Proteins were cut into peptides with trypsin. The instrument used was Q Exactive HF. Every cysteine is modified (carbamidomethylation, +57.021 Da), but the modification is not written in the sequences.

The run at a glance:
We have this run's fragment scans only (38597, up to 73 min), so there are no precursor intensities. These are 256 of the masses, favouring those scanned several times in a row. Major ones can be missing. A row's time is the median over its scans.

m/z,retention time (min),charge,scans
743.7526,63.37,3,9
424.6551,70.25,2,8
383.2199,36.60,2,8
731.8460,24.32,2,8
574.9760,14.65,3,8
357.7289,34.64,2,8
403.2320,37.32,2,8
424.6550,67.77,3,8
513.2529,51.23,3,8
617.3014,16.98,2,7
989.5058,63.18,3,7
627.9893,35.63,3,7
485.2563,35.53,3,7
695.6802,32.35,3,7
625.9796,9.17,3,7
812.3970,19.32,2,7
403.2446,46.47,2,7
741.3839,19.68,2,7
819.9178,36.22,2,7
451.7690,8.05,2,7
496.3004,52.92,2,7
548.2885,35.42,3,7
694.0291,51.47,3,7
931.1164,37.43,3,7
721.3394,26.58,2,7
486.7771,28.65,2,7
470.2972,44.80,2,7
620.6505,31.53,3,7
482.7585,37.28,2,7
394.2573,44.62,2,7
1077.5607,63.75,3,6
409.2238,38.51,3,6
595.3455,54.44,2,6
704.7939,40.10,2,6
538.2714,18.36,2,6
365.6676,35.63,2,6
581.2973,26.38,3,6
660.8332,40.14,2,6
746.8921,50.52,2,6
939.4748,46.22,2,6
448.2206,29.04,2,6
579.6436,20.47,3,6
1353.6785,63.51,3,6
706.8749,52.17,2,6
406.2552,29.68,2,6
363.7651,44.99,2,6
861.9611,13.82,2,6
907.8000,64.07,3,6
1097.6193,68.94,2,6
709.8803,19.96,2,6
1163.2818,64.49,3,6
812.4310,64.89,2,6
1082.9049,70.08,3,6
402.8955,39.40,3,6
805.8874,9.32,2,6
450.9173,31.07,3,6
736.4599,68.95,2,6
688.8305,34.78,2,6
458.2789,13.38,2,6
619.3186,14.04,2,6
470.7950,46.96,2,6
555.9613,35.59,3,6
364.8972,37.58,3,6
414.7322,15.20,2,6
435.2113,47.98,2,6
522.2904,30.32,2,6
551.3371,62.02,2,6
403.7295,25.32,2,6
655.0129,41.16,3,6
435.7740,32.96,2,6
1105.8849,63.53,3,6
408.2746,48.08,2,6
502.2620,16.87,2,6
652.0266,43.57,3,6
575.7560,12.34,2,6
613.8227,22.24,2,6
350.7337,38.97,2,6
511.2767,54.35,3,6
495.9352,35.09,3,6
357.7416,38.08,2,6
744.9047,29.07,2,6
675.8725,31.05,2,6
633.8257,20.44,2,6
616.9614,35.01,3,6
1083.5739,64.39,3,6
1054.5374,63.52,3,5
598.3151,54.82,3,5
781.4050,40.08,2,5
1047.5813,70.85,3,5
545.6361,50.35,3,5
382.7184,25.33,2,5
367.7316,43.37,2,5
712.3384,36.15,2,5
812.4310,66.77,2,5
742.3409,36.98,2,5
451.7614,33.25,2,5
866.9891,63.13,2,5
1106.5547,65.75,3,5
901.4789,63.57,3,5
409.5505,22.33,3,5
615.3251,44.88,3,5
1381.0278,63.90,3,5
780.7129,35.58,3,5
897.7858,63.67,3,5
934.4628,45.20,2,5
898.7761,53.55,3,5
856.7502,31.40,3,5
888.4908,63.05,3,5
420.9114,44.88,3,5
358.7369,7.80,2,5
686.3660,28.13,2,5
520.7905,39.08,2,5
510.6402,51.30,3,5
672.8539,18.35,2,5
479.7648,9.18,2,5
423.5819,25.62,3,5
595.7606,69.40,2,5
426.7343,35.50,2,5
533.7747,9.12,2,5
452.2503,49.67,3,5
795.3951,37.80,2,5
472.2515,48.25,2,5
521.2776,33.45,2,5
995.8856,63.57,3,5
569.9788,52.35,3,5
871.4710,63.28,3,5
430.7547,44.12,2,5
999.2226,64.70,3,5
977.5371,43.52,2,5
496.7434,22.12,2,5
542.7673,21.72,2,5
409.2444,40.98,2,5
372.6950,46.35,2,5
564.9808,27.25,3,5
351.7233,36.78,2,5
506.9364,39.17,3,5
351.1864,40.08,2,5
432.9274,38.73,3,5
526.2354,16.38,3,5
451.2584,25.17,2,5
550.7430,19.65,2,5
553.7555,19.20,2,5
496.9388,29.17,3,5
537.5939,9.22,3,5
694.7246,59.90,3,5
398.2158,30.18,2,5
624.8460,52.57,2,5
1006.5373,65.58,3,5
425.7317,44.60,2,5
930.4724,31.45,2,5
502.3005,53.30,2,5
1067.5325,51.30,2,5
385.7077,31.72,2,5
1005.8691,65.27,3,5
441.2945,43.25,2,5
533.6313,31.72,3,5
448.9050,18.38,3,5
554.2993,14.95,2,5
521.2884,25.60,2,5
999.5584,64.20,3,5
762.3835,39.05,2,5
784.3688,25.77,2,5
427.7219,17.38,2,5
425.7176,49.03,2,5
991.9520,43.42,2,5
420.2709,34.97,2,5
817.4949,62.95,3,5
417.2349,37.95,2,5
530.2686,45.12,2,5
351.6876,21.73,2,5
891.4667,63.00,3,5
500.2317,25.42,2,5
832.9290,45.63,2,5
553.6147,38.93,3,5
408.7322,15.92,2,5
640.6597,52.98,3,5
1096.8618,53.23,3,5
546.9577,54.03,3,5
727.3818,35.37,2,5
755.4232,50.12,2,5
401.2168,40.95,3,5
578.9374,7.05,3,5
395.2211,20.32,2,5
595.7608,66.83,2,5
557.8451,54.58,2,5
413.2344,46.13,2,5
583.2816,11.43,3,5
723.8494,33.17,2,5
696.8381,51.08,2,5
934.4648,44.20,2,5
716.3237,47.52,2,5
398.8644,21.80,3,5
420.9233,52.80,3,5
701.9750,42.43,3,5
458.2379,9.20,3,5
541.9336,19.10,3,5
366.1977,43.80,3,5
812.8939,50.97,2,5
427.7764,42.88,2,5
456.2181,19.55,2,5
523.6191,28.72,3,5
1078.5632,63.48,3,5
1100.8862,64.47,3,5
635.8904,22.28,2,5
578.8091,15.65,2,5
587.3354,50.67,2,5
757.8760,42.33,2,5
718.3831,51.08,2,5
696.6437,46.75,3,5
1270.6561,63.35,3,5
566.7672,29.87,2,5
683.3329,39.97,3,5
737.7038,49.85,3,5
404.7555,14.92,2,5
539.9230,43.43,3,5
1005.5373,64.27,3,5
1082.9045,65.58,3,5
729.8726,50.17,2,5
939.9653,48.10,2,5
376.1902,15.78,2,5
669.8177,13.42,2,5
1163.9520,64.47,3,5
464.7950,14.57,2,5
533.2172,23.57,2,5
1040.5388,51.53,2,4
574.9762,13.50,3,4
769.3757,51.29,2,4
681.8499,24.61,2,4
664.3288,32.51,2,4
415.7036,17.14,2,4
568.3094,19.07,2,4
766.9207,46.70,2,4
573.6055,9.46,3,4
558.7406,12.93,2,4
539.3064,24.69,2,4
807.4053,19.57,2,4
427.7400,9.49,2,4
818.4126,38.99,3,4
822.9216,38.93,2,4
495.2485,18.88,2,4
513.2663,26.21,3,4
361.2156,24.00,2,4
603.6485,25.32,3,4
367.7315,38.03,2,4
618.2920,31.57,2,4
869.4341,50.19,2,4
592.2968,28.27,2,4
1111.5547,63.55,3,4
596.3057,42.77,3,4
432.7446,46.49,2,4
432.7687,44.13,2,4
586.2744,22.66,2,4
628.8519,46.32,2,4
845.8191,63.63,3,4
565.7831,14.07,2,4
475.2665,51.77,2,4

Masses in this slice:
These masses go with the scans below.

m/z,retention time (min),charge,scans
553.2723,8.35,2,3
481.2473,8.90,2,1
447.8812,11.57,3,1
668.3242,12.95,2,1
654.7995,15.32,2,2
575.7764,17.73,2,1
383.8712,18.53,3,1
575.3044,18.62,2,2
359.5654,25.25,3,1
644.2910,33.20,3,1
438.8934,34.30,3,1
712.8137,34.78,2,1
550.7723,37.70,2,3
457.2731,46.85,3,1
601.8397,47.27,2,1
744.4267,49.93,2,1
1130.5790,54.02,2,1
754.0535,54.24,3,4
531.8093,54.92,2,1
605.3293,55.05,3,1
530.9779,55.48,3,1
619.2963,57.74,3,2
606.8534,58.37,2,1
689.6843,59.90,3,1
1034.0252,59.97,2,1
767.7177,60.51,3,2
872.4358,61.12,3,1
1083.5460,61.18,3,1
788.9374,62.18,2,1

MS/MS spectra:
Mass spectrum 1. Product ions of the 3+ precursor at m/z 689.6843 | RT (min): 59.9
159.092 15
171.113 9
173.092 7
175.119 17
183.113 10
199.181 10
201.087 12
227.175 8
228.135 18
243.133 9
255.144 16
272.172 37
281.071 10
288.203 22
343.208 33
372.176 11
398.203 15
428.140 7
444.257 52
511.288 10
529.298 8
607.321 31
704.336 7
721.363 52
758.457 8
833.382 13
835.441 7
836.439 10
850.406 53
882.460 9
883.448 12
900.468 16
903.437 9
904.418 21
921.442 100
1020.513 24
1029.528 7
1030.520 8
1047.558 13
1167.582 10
Matches:
  LNSTILEEFVAENYTAPR (confidence 0.99)
Peak labels: 171.11 -> internal-VA; 173.09 -> internal-TA; 175.12 -> y1; 199.18 -> internal-IL-CO; 201.09 -> internal-AE; 227.18 -> internal-IL; 228.14 -> b2; 243.13 -> internal-LE; 255.14 -> y2-NH3; 272.17 -> y2; 343.21 -> y3; 372.18 -> internal-LEE; 398.20 -> b4-H2O; 444.26 -> y4; 511.29 -> b5-H2O; 529.30 -> b5; 607.32 -> y5; 704.34 -> y6-NH3; 721.36 -> y6; 833.38 -> y7-NH3; 850.41 -> y7; 882.46 -> b8-H2O; 883.45 -> b8-NH3; 900.47 -> b8; 903.44 -> y8-H2O; 904.42 -> y8-NH3; 921.44 -> y8; 1020.51 -> y9; 1029.53 -> b9-H2O; 1167.58 -> y10

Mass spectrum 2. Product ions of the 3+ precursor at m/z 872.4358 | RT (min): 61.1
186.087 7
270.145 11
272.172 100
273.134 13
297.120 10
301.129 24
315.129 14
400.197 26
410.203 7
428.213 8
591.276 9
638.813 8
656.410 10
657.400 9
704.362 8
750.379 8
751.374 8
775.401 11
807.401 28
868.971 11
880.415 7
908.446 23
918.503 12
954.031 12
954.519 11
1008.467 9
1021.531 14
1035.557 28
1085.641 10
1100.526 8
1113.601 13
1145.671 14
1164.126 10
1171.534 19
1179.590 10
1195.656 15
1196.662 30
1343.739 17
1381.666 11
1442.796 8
Matches:
  EGQIYLASPYTAAASALTGYVTDPR (confidence 0.90)
Peak labels: 186.09 -> internal-GQ; 272.17 -> y2; 297.12 -> b3-H2O; 315.13 -> b3; 410.20 -> b4-H2O; 428.21 -> b4; 591.28 -> b5; 704.36 -> b6; 750.38 -> y6; 775.40 -> b7; 807.40 -> y7; 908.45 -> y8; 1021.53 -> y9; 1179.59 -> y11

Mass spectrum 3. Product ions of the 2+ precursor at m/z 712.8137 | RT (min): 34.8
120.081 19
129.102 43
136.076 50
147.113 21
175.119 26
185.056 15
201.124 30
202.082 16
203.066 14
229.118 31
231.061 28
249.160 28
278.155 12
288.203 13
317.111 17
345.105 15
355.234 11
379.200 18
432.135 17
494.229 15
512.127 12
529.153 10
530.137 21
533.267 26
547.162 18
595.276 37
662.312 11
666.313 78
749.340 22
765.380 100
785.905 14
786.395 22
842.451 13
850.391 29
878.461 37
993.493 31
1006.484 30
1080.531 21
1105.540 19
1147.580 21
Matches:
  DDNSDIVATDTMK (confidence 0.99)
Peak labels: 129.10 -> y1-H2O; 147.11 -> y1; 201.12 -> internal-DI-CO; 202.08 -> internal-NS; 203.07 -> a2; 229.12 -> internal-DI; 231.06 -> b2; 278.16 -> y2; 317.11 -> a3; 345.11 -> b3; 379.20 -> y3; 432.14 -> b4; 494.23 -> y4; 529.15 -> b5-H2O; 530.14 -> b5-NH3; 547.16 -> b5; 595.28 -> y5; 666.31 -> y6; 765.38 -> y7; 878.46 -> y8; 993.49 -> y9; 1080.53 -> y10

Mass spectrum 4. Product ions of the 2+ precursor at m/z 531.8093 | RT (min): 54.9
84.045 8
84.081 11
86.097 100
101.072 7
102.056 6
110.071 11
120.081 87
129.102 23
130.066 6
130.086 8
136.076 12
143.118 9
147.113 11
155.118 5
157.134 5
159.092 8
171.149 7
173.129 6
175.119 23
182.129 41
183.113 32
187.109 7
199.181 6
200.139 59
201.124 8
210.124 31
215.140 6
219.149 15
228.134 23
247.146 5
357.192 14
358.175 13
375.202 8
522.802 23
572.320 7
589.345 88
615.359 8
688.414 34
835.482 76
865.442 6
Matches:
  QVFVGPFLR (confidence 0.95)
Peak labels: 84.05 -> immonium Q-NH3; 86.10 -> immonium L/I; 101.07 -> a1; 120.08 -> immonium F; 175.12 -> y1; 200.14 -> a2; 210.12 -> b2-H2O; 219.15 -> internal-VF-CO; 228.13 -> b2; 247.15 -> internal-VF; 357.19 -> b3-H2O; 358.18 -> b3-NH3; 375.20 -> b3; 522.80 -> prec-H2O++; 572.32 -> y5-NH3; 589.35 -> y5; 688.41 -> y6; 835.48 -> y7

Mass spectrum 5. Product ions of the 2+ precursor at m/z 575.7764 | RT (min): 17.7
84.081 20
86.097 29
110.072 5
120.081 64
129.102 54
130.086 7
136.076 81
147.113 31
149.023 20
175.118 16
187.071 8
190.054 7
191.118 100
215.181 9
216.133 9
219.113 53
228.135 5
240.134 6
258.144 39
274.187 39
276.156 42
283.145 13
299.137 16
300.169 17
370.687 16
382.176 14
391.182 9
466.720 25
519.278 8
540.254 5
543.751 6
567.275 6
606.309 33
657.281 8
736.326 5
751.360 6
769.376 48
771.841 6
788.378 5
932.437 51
Matches:
  AFYYSKDEK (confidence 0.99)
Peak labels: 84.08 -> immonium K-NH3; 120.08 -> immonium F; 129.10 -> y1-H2O; 130.09 -> y1-NH3; 136.08 -> immonium Y; 147.11 -> y1; 191.12 -> a2; 216.13 -> internal-SK; 219.11 -> b2; 258.14 -> y2-H2O; 276.16 -> y2; 382.18 -> b3; 391.18 -> y3; 466.72 -> y7++; 519.28 -> y4; 540.25 -> y8++; 606.31 -> y5; 751.36 -> y6-H2O; 769.38 -> y6; 932.44 -> y7

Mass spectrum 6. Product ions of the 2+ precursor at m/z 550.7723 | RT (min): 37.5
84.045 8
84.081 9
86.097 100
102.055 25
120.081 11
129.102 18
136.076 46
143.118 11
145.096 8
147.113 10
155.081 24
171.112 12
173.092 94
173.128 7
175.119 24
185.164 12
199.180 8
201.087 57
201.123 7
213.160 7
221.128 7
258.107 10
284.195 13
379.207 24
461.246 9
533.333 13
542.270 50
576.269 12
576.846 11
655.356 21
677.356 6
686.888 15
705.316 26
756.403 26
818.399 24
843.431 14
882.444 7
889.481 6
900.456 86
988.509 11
Matches:
  AEGSTLYGFR (confidence 0.99)
Peak labels: 84.05 -> immonium E-H2O; 86.10 -> immonium L/I; 102.06 -> immonium E; 120.08 -> immonium F; 136.08 -> immonium Y; 173.09 -> a2; 175.12 -> y1; 201.09 -> b2; 258.11 -> b3; 379.21 -> y3; 542.27 -> y4; 655.36 -> y5; 756.40 -> y6; 843.43 -> y7; 882.44 -> y8-H2O; 900.46 -> y8

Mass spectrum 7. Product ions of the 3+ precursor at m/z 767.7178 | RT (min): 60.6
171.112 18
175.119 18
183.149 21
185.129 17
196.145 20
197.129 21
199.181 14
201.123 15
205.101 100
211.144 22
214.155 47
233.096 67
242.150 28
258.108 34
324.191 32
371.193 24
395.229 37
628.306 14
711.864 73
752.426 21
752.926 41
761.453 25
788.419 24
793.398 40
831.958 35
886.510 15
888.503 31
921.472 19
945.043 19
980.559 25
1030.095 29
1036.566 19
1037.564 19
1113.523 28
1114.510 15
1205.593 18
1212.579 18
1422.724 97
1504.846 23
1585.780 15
Matches:
  TMLGEALYPLVDQLEHDSAAK (confidence 0.90)
Peak labels: 201.12 -> y2-NH3; 205.10 -> a2; 233.10 -> b2; 258.11 -> internal-GEA; 371.19 -> internal-QLE; 628.31 -> y6; 711.86 -> y13++; 793.40 -> y14++; 1113.52 -> y10; 1212.58 -> y11; 1422.72 -> y13; 1585.78 -> y14

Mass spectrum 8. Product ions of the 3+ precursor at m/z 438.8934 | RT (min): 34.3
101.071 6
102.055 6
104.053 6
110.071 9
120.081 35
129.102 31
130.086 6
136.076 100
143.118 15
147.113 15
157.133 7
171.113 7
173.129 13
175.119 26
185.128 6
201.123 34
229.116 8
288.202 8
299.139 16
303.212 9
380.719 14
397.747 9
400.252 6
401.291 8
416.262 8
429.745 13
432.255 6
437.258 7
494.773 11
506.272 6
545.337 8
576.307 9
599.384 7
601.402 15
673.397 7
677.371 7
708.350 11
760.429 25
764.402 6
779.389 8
Matches:
  YYDISQIEKR (confidence 0.99)
Peak labels: 101.07 -> immonium Q; 102.06 -> immonium E; 136.08 -> immonium Y; 173.13 -> internal-IS-CO; 175.12 -> y1; 201.12 -> internal-IS; 229.12 -> internal-DI; 299.14 -> a2; 303.21 -> y2; 380.72 -> y6++; 432.26 -> y3; 437.26 -> y7++; 494.77 -> y8++; 545.34 -> y4; 576.31 -> y9++; 673.40 -> y5; 760.43 -> y6

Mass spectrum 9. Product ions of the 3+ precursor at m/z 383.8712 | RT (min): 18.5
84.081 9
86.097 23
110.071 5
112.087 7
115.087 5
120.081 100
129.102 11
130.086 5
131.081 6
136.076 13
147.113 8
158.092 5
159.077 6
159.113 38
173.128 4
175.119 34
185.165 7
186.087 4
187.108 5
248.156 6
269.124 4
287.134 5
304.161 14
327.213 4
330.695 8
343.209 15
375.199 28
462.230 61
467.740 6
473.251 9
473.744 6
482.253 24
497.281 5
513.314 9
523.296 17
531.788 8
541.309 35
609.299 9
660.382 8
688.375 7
Matches:
  SVRPTFSAER (confidence 0.99)
Peak labels: 112.09 -> immonium R-NH3; 120.08 -> immonium F; 131.08 -> internal-SA-CO; 158.09 -> y1-NH3; 159.08 -> internal-SA; 159.11 -> a2; 175.12 -> y1; 187.11 -> b2; 287.13 -> y2-NH3; 304.16 -> y2; 343.21 -> b3; 375.20 -> y3; 462.23 -> y4; 473.25 -> y8-H2O++; 473.74 -> y8-NH3++; 482.25 -> y8++; 513.31 -> a5; 523.30 -> b5-H2O; 531.79 -> y9++; 541.31 -> b5; 609.30 -> y5; 660.38 -> a6; 688.38 -> b6

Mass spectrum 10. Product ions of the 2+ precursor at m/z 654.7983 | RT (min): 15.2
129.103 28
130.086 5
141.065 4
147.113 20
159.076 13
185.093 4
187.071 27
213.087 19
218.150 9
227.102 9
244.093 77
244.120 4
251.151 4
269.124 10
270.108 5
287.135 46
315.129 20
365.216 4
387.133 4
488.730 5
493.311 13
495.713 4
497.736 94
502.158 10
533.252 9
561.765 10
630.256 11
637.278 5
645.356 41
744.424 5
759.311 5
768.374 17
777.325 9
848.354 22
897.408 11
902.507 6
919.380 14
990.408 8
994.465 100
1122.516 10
Matches:
  GEGAPECDKFAK (confidence 0.99)
Peak labels: 129.10 -> y1-H2O; 130.09 -> y1-NH3; 147.11 -> y1; 159.08 -> a2; 187.07 -> b2; 218.15 -> y2; 227.10 -> internal-PE; 244.09 -> b3; 287.14 -> a4; 315.13 -> b4; 365.22 -> y3; 387.13 -> internal-PEC; 488.73 -> y8-H2O++; 493.31 -> y4; 497.74 -> y8++; 502.16 -> internal-PECD; 533.25 -> y9++; 561.77 -> y10++; 630.26 -> internal-PECDK; 768.37 -> y6; 777.33 -> internal-PECDKF; 897.41 -> y7; 994.47 -> y8; 1122.52 -> y10

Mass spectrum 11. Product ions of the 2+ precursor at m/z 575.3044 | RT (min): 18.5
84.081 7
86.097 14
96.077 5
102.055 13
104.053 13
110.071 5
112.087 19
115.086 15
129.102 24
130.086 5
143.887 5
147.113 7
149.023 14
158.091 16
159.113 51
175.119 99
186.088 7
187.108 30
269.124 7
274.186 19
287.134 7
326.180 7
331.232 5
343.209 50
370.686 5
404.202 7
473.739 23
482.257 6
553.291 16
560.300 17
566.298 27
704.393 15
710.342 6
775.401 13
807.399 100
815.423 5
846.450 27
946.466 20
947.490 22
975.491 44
The same neutral mass as scan 9, at another charge and at about the same time. Recurring here: scan 9's b2, b3, y1 and y8++.
Matches:
  SVRPTFSAER (confidence 0.99)
Peak labels: 102.06 -> immonium E; 112.09 -> immonium R-NH3; 158.09 -> y1-NH3; 159.11 -> a2; 175.12 -> y1; 187.11 -> b2; 287.13 -> y2-NH3; 326.18 -> b3-NH3; 343.21 -> b3; 404.20 -> y7++; 473.74 -> y8-NH3++; 482.26 -> y8++; 566.30 -> prec-H2O++; 710.34 -> y6; 775.40 -> b7; 807.40 -> y7; 846.45 -> b8; 946.47 -> y8-NH3; 947.49 -> a9; 975.49 -> b9

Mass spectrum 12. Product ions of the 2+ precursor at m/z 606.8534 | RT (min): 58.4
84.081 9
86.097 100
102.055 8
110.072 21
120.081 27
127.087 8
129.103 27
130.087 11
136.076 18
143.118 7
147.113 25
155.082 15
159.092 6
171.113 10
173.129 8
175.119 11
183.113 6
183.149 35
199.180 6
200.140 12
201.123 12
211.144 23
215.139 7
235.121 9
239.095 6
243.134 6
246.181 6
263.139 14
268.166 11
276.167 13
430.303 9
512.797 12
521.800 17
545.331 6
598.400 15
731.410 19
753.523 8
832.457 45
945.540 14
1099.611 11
Matches:
  IGPLTWDAIVK (confidence 0.50)
  IGPLTWDALVK (confidence 0.50)
Peak labels (first sequence): 84.08 -> immonium K-NH3; 86.10 -> immonium L/I; 127.09 -> internal-GP-CO; 129.10 -> y1-H2O; 130.09 -> y1-NH3; 143.12 -> a2; 147.11 -> y1; 155.08 -> internal-GP; 159.09 -> immonium W; 171.11 -> b2; 183.15 -> internal-PL-CO; 211.14 -> internal-PL; 215.14 -> internal-LT; 246.18 -> y2; 268.17 -> b3; 430.30 -> y4; 512.80 -> y9-H2O++; 521.80 -> y9++; 545.33 -> y5; 731.41 -> y6; 832.46 -> y7; 945.54 -> y8; 1099.61 -> y10

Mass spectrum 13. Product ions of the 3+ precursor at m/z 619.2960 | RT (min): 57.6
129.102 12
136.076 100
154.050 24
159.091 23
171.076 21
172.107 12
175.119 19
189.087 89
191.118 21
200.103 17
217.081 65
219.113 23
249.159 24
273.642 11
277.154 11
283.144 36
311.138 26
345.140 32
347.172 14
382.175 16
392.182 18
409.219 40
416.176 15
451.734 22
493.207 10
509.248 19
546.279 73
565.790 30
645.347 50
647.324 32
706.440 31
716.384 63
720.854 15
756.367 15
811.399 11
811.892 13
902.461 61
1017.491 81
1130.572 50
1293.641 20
Matches:
  SEEAFYLNWAVHSFR (confidence 0.99)
Peak labels: 136.08 -> immonium Y; 159.09 -> immonium W; 175.12 -> y1; 189.09 -> a2; 191.12 -> internal-AF-CO; 217.08 -> b2; 219.11 -> internal-AF; 249.16 -> internal-YL-CO; 273.64 -> y4++; 277.15 -> internal-YL; 283.14 -> internal-FY-CO; 311.14 -> internal-FY; 382.18 -> internal-AFY; 409.22 -> y3; 451.73 -> y7++; 546.28 -> y4; 645.35 -> y5; 716.38 -> y6; 811.40 -> y13-H2O++; 811.89 -> y13-NH3++; 902.46 -> y7

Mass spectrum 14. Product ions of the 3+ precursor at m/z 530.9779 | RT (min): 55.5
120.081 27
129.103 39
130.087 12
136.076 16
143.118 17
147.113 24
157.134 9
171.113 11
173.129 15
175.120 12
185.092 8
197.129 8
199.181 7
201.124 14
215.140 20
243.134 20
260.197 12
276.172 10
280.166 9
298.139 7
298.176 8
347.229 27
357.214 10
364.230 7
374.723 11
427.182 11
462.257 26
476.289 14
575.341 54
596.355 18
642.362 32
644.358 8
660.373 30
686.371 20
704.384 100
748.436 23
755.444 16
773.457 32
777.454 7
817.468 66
Matches:
  FKSIPSIIELDSLK at M+1 (confidence 0.99)
Peak labels: 120.08 -> immonium F; 129.10 -> y1-H2O; 130.09 -> y1-NH3; 147.11 -> y1; 173.13 -> internal-SI-CO; 185.09 -> internal-PS; 201.12 -> internal-SI; 215.14 -> internal-IE-CO; 243.13 -> internal-IE; 260.20 -> y2; 276.17 -> b2; 280.17 -> internal-SIP-H2O; 298.18 -> internal-SIP; 347.23 -> y3; 462.26 -> y4; 476.29 -> b4; 575.34 -> y5; 642.36 -> b6-H2O; 660.37 -> b6; 686.37 -> y6-H2O; 704.38 -> y6; 755.44 -> b7-H2O; 773.46 -> b7; 817.47 -> y7

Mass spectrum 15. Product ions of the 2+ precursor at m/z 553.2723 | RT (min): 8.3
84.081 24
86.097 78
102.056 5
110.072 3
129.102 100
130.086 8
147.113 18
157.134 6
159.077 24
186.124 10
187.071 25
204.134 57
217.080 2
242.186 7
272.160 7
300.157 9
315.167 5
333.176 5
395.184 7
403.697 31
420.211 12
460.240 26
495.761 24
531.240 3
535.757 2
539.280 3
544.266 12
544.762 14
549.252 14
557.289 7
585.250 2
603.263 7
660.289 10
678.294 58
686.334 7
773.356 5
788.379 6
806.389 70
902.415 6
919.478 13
Matches:
  N(deam)AIKEESEGK (confidence 0.99)
Peak labels: 84.08 -> immonium K-NH3; 86.10 -> immonium L/I; 102.06 -> immonium E; 129.10 -> y1-H2O; 130.09 -> y1-NH3; 147.11 -> y1; 159.08 -> a2; 186.12 -> y2-H2O; 187.07 -> b2; 204.13 -> y2; 217.08 -> internal-ES; 242.19 -> internal-IK; 272.16 -> a3; 300.16 -> b3; 315.17 -> y3-H2O; 333.18 -> y3; 395.18 -> y7-NH3++; 403.70 -> y7++; 420.21 -> y4; 460.24 -> y8++; 495.76 -> y9++; 531.24 -> y5-H2O; 539.28 -> b5-H2O; 544.27 -> prec-H2O++; 544.76 -> prec-NH3++; 549.25 -> y5; 557.29 -> b5; 660.29 -> y6-H2O; 678.29 -> y6; 686.33 -> b6; 773.36 -> b7; 788.38 -> y7-H2O; 806.39 -> y7; 902.42 -> b8; 919.48 -> y8

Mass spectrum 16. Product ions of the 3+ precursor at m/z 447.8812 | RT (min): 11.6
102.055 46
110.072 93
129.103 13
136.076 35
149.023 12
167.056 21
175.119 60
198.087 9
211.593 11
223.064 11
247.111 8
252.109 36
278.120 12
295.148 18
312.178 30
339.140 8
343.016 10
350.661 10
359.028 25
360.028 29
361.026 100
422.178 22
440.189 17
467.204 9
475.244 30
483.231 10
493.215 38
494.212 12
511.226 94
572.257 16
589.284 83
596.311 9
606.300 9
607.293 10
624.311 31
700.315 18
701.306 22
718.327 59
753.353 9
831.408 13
Matches:
  E(me)YGFLEGEDLR (confidence 0.35)
  another sequence or form (confidence 0.65)
Peak labels: 102.06 -> immonium E; 136.08 -> immonium Y; 175.12 -> y1; 295.15 -> y5++; 350.66 -> y6-H2O++; 493.22 -> b4-H2O; 511.23 -> b4; 572.26 -> y5-NH3; 589.28 -> y5; 606.30 -> b5-H2O; 624.31 -> b5; 700.32 -> y6-H2O; 701.31 -> y6-NH3; 718.33 -> y6; 753.35 -> b6; 831.41 -> y7

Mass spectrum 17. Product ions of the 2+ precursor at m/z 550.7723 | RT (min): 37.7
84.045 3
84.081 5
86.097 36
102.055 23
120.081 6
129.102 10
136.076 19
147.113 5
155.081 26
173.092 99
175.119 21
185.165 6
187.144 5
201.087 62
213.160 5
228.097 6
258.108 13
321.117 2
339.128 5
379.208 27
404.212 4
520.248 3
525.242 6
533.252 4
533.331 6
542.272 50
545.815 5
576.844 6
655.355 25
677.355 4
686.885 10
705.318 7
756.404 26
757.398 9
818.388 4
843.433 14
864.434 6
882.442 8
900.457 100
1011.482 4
Same precursor as scan 6 and at about the same time. The peaks in common include scan 6's b3, y1, y3, y4, y5, y6, y7 and y8.
Matches:
  AEGSTLYGFR (confidence 0.99)
Peak labels: 84.05 -> immonium E-H2O; 86.10 -> immonium L/I; 102.06 -> immonium E; 120.08 -> immonium F; 136.08 -> immonium Y; 173.09 -> a2; 175.12 -> y1; 201.09 -> b2; 258.11 -> b3; 379.21 -> y3; 525.24 -> y4-NH3; 542.27 -> y4; 655.36 -> y5; 756.40 -> y6; 843.43 -> y7; 882.44 -> y8-H2O; 900.46 -> y8; 1011.48 -> y9-H2O

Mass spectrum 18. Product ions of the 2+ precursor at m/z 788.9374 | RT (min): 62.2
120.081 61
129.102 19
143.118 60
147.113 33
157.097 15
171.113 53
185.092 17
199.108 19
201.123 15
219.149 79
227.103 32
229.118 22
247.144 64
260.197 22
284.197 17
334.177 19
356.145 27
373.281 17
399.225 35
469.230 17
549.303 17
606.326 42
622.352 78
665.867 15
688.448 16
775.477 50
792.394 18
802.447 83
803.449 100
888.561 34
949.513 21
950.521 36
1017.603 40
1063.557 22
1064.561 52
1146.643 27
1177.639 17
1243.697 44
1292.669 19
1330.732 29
Matches:
  VFSPEEISAMILIK (confidence 0.99)
Peak labels: 120.08 -> immonium F; 129.10 -> y1-H2O; 147.11 -> y1; 157.10 -> internal-SP-CO; 185.09 -> internal-SP; 199.11 -> internal-PE-CO; 201.12 -> internal-IS; 219.15 -> a2; 227.10 -> internal-PE; 247.14 -> b2; 260.20 -> y2; 334.18 -> b3; 356.15 -> internal-PEE; 373.28 -> y3; 469.23 -> internal-PEEI; 622.35 -> y11++; 665.87 -> y12++; 688.45 -> y6; 775.48 -> y7; 888.56 -> y8; 1017.60 -> y9; 1146.64 -> y10; 1243.70 -> y11; 1330.73 -> y12

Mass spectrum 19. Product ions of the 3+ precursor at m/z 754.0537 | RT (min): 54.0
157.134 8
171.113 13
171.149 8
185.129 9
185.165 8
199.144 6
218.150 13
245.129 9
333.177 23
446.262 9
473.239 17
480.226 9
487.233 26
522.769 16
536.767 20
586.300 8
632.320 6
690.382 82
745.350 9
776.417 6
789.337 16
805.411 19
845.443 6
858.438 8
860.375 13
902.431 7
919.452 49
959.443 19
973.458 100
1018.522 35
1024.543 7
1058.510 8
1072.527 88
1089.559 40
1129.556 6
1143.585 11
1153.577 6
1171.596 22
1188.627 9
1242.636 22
Matches:
  VATSRDDVDVVAINDPFIDAK (confidence 0.98)
Peak labels: 157.13 -> internal-AI-CO; 171.11 -> b2; 171.15 -> internal-VV-CO; 185.13 -> internal-AI; 199.14 -> internal-VV; 218.15 -> y2; 245.13 -> internal-PF; 333.18 -> y3; 446.26 -> y4; 473.24 -> internal-DPFI; 480.23 -> b9++; 690.38 -> y6; 745.35 -> b7; 805.41 -> y7; 902.43 -> y8-NH3; 919.45 -> y8; 959.44 -> b9; 1058.51 -> b10; 1072.53 -> y20-NH3++

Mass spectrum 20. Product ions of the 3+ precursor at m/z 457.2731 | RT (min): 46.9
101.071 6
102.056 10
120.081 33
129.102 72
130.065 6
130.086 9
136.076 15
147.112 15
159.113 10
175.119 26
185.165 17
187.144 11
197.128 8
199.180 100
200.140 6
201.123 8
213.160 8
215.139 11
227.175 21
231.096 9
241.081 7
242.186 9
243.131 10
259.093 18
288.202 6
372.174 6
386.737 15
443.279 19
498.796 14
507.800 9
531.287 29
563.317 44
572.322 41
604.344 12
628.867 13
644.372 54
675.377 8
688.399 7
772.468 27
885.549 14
Matches:
  LIEELKLNLER (confidence 0.99)
Peak labels: 102.06 -> immonium E; 175.12 -> y1; 199.18 -> a2; 227.18 -> b2; 231.10 -> internal-EE-CO; 241.08 -> internal-EE-H2O; 242.19 -> internal-LK; 259.09 -> internal-EE; 372.17 -> internal-IEE; 386.74 -> y6++; 443.28 -> y7++; 498.80 -> y8-H2O++; 507.80 -> y8++; 531.29 -> y4; 563.32 -> y9-H2O++; 572.32 -> y9++; 628.87 -> y10++; 644.37 -> y5; 772.47 -> y6; 885.55 -> y7

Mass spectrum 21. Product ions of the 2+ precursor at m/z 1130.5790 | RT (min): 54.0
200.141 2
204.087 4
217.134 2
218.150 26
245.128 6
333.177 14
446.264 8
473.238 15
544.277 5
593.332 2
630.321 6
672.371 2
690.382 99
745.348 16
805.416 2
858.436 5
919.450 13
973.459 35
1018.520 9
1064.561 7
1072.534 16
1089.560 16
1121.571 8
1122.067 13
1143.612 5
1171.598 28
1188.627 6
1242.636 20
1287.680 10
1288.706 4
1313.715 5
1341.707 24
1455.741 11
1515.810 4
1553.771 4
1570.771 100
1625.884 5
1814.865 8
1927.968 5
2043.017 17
Same neutral mass as scan 19, at another charge and at about the same time. The peaks in common include scan 19's b7, y2, y3, y4, y6, y7 and y8.
Matches:
  VATSRDDVDVVAINDPFIDAK (confidence 0.90)
Peak labels: 200.14 -> y2-H2O; 217.13 -> internal-PF-CO; 218.15 -> y2; 245.13 -> internal-PF; 333.18 -> y3; 446.26 -> y4; 473.24 -> internal-DPFI; 544.28 -> internal-PFIDA; 593.33 -> y5; 630.32 -> b6; 672.37 -> y6-H2O; 690.38 -> y6; 745.35 -> b7; 805.42 -> y7; 919.45 -> y8; 1072.53 -> y20-NH3++; 1121.57 -> prec-H2O++; 1122.07 -> prec-NH3++; 1341.71 -> b13; 1455.74 -> b14; 1515.81 -> y14; 1570.77 -> b15; 1814.87 -> b17; 1927.97 -> b18; 2043.02 -> b19

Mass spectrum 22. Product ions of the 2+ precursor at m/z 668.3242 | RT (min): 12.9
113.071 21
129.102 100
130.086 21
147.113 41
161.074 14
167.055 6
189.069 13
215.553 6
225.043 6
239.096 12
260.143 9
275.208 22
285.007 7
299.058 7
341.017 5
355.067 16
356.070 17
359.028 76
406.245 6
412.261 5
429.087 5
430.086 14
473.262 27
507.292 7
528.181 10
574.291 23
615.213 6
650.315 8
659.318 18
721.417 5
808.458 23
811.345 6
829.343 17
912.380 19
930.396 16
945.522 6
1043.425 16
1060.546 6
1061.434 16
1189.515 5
Matches:
  GM(ox)ADHSTITMKK (confidence 0.99)
Peak labels: 129.10 -> y1-H2O; 130.09 -> y1-NH3; 147.11 -> y1; 260.14 -> internal-MK; 275.21 -> y2; 406.25 -> y3; 473.26 -> y8++; 507.29 -> y4; 528.18 -> b5; 615.21 -> b6; 659.32 -> prec-H2O++; 721.42 -> y6; 808.46 -> y7; 811.35 -> b8-H2O; 829.34 -> b8; 912.38 -> b9-H2O; 930.40 -> b9; 945.52 -> y8; 1043.43 -> b10-H2O; 1060.55 -> y9; 1061.43 -> b10; 1189.52 -> b11

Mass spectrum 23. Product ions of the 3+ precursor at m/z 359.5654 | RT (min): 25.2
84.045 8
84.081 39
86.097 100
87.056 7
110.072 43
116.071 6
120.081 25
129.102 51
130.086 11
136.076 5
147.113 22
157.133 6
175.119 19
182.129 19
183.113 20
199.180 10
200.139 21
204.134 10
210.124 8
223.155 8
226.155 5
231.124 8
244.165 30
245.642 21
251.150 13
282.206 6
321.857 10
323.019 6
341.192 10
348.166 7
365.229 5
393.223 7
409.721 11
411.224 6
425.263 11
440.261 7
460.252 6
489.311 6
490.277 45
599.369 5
Matches:
  VKHLLELPK (confidence 0.99)
Peak labels: 84.05 -> immonium E-H2O; 84.08 -> immonium K-NH3; 86.10 -> immonium L/I; 110.07 -> immonium H; 129.10 -> y1-H2O; 130.09 -> y1-NH3; 147.11 -> y1; 226.16 -> y2-H2O; 244.17 -> y2; 365.23 -> b3; 425.26 -> y7++; 489.31 -> y8++

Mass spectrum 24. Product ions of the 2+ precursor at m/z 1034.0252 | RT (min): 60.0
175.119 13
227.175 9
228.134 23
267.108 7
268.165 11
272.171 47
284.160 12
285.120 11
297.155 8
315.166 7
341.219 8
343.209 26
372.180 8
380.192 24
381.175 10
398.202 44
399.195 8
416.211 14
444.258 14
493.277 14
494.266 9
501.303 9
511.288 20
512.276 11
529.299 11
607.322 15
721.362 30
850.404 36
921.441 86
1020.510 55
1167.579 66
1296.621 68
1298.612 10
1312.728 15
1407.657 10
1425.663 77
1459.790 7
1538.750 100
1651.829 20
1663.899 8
Same neutral mass as scan 1, in a different charge state and at about the same time. The peaks in common include that scan's y3, y4, y5, y6, y7, y8, y9 and y10.
Matches:
  LNSTILEEFVAENYTAPR (confidence 0.99)
Peak labels: 175.12 -> y1; 227.18 -> internal-IL; 228.13 -> b2; 272.17 -> y2; 297.16 -> b3-H2O; 315.17 -> b3; 343.21 -> y3; 398.20 -> b4-H2O; 416.21 -> b4; 444.26 -> y4; 501.30 -> a5; 511.29 -> b5-H2O; 512.28 -> b5-NH3; 529.30 -> b5; 607.32 -> y5; 721.36 -> y6; 850.40 -> y7; 921.44 -> y8; 1020.51 -> y9; 1167.58 -> y10; 1296.62 -> y11; 1407.66 -> y12-H2O; 1425.66 -> y12; 1538.75 -> y13; 1651.83 -> y14

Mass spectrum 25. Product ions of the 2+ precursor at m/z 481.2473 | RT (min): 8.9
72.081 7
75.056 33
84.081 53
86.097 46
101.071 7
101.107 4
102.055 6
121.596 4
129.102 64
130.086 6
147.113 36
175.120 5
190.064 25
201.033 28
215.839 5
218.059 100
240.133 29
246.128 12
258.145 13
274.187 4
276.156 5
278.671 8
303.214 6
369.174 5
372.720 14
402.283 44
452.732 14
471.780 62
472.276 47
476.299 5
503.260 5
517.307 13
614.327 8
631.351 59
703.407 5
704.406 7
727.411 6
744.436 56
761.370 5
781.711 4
Matches:
  GCINDVKR (confidence 0.99)
Peak labels: 72.08 -> immonium V; 84.08 -> immonium K-NH3; 86.10 -> immonium L/I; 101.11 -> immonium K; 175.12 -> y1; 190.06 -> a2; 218.06 -> b2; 303.21 -> y2; 372.72 -> y6++; 402.28 -> y3; 452.73 -> y7++; 517.31 -> y4; 614.33 -> y5-NH3; 631.35 -> y5; 727.41 -> y6-NH3; 744.44 -> y6

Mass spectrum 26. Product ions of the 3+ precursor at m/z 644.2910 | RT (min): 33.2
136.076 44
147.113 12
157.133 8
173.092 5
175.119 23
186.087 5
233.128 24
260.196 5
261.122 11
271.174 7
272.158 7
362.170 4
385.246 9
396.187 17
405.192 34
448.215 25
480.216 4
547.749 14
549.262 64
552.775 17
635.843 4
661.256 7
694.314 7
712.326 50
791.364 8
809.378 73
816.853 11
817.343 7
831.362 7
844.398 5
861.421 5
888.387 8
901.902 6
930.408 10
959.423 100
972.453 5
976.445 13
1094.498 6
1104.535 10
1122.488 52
Matches:
  AGGLMREEDYPYTGTDR (confidence 0.99)
Peak labels: 136.08 -> immonium Y; 175.12 -> y1; 186.09 -> b3; 233.13 -> internal-YP-CO; 261.12 -> internal-YP; 362.17 -> internal-PYT; 396.19 -> y7-H2O++; 405.19 -> y7++; 448.22 -> y4; 480.22 -> b9++; 549.26 -> y5; 694.31 -> y6-H2O; 712.33 -> y6; 791.36 -> y7-H2O; 809.38 -> y7; 816.85 -> y13++; 844.40 -> b8; 901.90 -> y15++; 930.41 -> y16++; 959.42 -> b9; 1094.50 -> a10; 1122.49 -> b10

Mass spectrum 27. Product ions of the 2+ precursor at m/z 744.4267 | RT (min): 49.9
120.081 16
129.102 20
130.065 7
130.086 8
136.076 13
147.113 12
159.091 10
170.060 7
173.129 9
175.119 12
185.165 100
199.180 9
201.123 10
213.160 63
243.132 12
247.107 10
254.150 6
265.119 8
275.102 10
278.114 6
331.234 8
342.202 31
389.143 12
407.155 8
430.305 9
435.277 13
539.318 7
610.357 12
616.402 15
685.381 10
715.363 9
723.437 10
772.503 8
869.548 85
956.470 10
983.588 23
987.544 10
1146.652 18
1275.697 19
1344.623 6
Matches:
  VIEYNPGVSVVAIK (confidence 0.99)
Peak labels: 129.10 -> y1-H2O; 130.09 -> y1-NH3; 136.08 -> immonium Y; 147.11 -> y1; 185.17 -> a2; 213.16 -> b2; 243.13 -> internal-IE; 254.15 -> internal-PGV; 278.11 -> internal-YN; 331.23 -> y3; 342.20 -> b3; 389.14 -> internal-EYN-H2O; 407.16 -> internal-EYN; 430.31 -> y4; 435.28 -> y9++; 539.32 -> internal-PGVSVV; 616.40 -> y6; 869.55 -> y9; 983.59 -> y10; 1146.65 -> y11; 1275.70 -> y12

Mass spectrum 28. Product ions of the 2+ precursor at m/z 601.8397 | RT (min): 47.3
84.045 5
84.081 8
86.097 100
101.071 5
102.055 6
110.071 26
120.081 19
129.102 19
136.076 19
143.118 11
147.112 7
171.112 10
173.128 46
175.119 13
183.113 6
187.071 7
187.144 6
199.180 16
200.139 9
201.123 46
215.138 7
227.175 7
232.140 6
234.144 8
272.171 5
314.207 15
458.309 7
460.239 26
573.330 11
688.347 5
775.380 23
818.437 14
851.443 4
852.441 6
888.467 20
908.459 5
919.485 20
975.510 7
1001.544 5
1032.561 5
Matches:
  GIITGSTDGLLR (confidence 0.99)
Peak labels: 86.10 -> immonium L/I; 143.12 -> a2; 171.11 -> b2; 175.12 -> y1; 458.31 -> y4; 460.24 -> y9++; 573.33 -> y5; 818.44 -> y8; 919.49 -> y9; 1032.56 -> y10

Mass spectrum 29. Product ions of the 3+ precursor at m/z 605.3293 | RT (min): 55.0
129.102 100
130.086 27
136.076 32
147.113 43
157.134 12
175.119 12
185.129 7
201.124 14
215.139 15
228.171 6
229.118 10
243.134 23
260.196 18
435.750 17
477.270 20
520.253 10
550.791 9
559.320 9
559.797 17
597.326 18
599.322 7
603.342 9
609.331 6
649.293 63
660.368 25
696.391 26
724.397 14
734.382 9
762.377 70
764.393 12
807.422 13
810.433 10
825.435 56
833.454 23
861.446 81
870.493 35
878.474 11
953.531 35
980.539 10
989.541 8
Matches:
  ARYEEIVKEVSSYLK (confidence 0.99)
Peak labels: 129.10 -> y1-H2O; 130.09 -> y1-NH3; 136.08 -> immonium Y; 147.11 -> y1; 201.12 -> internal-EV-CO; 215.14 -> internal-EI-CO; 228.17 -> internal-VK; 229.12 -> internal-EV; 243.13 -> internal-EI; 260.20 -> y2; 477.27 -> y8++; 520.25 -> b4; 550.79 -> b9-H2O++; 559.80 -> b9++; 597.33 -> y5; 599.32 -> prec-H2O+++; 609.33 -> b10++; 649.29 -> b5; 696.39 -> y6; 734.38 -> a6; 762.38 -> b6; 807.42 -> y7-H2O; 825.44 -> y7; 833.45 -> a7; 861.45 -> b7; 953.53 -> y8; 989.54 -> b8

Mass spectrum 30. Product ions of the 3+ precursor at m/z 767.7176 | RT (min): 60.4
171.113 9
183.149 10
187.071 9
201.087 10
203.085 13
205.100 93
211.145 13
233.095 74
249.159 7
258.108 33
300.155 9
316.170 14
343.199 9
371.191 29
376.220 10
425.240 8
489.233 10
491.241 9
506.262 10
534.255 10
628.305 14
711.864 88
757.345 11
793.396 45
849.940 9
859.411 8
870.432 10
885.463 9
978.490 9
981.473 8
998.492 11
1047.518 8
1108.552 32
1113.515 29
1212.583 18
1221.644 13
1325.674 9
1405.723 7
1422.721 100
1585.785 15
The same precursor as scan 7 and at about the same time. Recurring here: scan 7's b2, y6, y10, y11, y13, y13++, y14 and y14++.
Matches:
  TMLGEALYPLVDQLEHDSAAK (confidence 0.99)
Peak labels: 171.11 -> internal-LG; 183.15 -> internal-PL-CO; 187.07 -> internal-GE; 201.09 -> internal-EA; 205.10 -> a2; 211.15 -> internal-PL; 233.10 -> b2; 258.11 -> internal-GEA; 300.16 -> internal-LGE; 371.19 -> internal-QLE; 376.22 -> y4; 425.24 -> internal-PLVD; 491.24 -> y5; 628.31 -> y6; 711.86 -> y13++; 757.35 -> y7; 793.40 -> y14++; 849.94 -> y15++; 870.43 -> y8; 885.46 -> y16++; 978.49 -> y18++; 981.47 -> y9-NH3; 998.49 -> y9; 1113.52 -> y10; 1212.58 -> y11; 1325.67 -> y12; 1422.72 -> y13; 1585.79 -> y14

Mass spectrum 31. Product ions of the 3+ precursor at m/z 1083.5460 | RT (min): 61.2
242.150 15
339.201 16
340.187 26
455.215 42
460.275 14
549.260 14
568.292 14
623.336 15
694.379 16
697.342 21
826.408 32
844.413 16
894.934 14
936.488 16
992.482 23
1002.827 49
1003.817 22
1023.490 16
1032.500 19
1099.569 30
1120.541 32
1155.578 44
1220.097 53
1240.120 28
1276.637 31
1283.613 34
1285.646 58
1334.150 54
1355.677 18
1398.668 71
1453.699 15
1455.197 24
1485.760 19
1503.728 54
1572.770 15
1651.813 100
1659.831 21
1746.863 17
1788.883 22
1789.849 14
Matches:
  AGIPLEDLEFVQFHPTGIYGAGCLITEGSR at M+1 (confidence 0.50)
  AGLPLEDLEFVQFHPTGIYGAGCLITEGSR at M+1 (confidence 0.50)
Peak labels (first sequence): 242.15 -> b3; 339.20 -> b4; 340.19 -> internal-PLE; 455.22 -> internal-PLED; 549.26 -> y5; 697.34 -> internal-PLEDLE; 826.41 -> y16++; 894.93 -> y17++; 992.48 -> y9; 1002.83 -> y27+++; 1023.49 -> y19-H2O++; 1032.50 -> y19++; 1120.54 -> y11; 1155.58 -> y21++; 1220.10 -> y22++; 1276.64 -> y23++; 1283.61 -> y12; 1334.15 -> y24++; 1398.67 -> y25++; 1453.70 -> y14; 1455.20 -> y26++; 1503.73 -> y27++; 1651.81 -> y16; 1788.88 -> y17

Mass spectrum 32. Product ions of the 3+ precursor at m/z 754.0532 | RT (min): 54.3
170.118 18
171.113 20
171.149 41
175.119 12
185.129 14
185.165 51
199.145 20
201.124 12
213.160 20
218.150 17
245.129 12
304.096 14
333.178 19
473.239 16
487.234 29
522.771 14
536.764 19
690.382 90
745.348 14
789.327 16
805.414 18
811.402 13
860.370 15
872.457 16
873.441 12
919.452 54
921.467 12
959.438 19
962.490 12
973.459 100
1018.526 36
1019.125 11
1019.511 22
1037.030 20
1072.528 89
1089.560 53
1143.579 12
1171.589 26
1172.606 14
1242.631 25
Same precursor as scan 19 and at about the same time. Recurring here: that scan's b2, b7, b9, y2, y3, y6, y7 and y8.
Matches:
  VATSRDDVDVVAINDPFIDAK (confidence 0.90)
Peak labels: 171.11 -> b2; 201.12 -> y2-NH3; 218.15 -> y2; 333.18 -> y3; 473.24 -> internal-DPFI; 690.38 -> y6; 745.35 -> b7; 805.41 -> y7; 873.44 -> y16++; 919.45 -> y8; 959.44 -> b9; 1072.53 -> y20-NH3++

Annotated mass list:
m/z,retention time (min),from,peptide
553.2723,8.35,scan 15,N(deam)AIKEESEGK
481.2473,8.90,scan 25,GCINDVKR
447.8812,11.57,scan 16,E(me)YGFLEGEDLR (only a guess)
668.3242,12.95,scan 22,GM(ox)ADHSTITMKK
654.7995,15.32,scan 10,GEGAPECDKFAK
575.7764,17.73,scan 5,AFYYSKDEK
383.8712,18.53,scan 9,SVRPTFSAER
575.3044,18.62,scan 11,SVRPTFSAER
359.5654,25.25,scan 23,VKHLLELPK
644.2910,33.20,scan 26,AGGLMREEDYPYTGTDR
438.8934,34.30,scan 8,YYDISQIEKR
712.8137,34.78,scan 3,DDNSDIVATDTMK
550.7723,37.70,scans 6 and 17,AEGSTLYGFR
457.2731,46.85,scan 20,LIEELKLNLER
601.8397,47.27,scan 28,GIITGSTDGLLR
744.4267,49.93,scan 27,VIEYNPGVSVVAIK
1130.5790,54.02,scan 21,VATSRDDVDVVAINDPFIDAK
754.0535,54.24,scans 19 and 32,VATSRDDVDVVAINDPFIDAK
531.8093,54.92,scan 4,QVFVGPFLR
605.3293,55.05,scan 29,ARYEEIVKEVSSYLK
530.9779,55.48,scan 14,FKSIPSIIELDSLK at M+1
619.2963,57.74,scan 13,SEEAFYLNWAVHSFR
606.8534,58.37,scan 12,IGPLTWDAIVK (I or L uncertain)
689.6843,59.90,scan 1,LNSTILEEFVAENYTAPR
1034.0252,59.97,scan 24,LNSTILEEFVAENYTAPR
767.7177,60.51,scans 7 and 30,TMLGEALYPLVDQLEHDSAAK
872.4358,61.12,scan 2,EGQIYLASPYTAAASALTGYVTDPR
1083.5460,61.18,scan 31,AGIPLEDLEFVQFHPTGIYGAGCLITEGSR at M+1 (I or L uncertain)
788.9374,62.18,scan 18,VFSPEEISAMILIK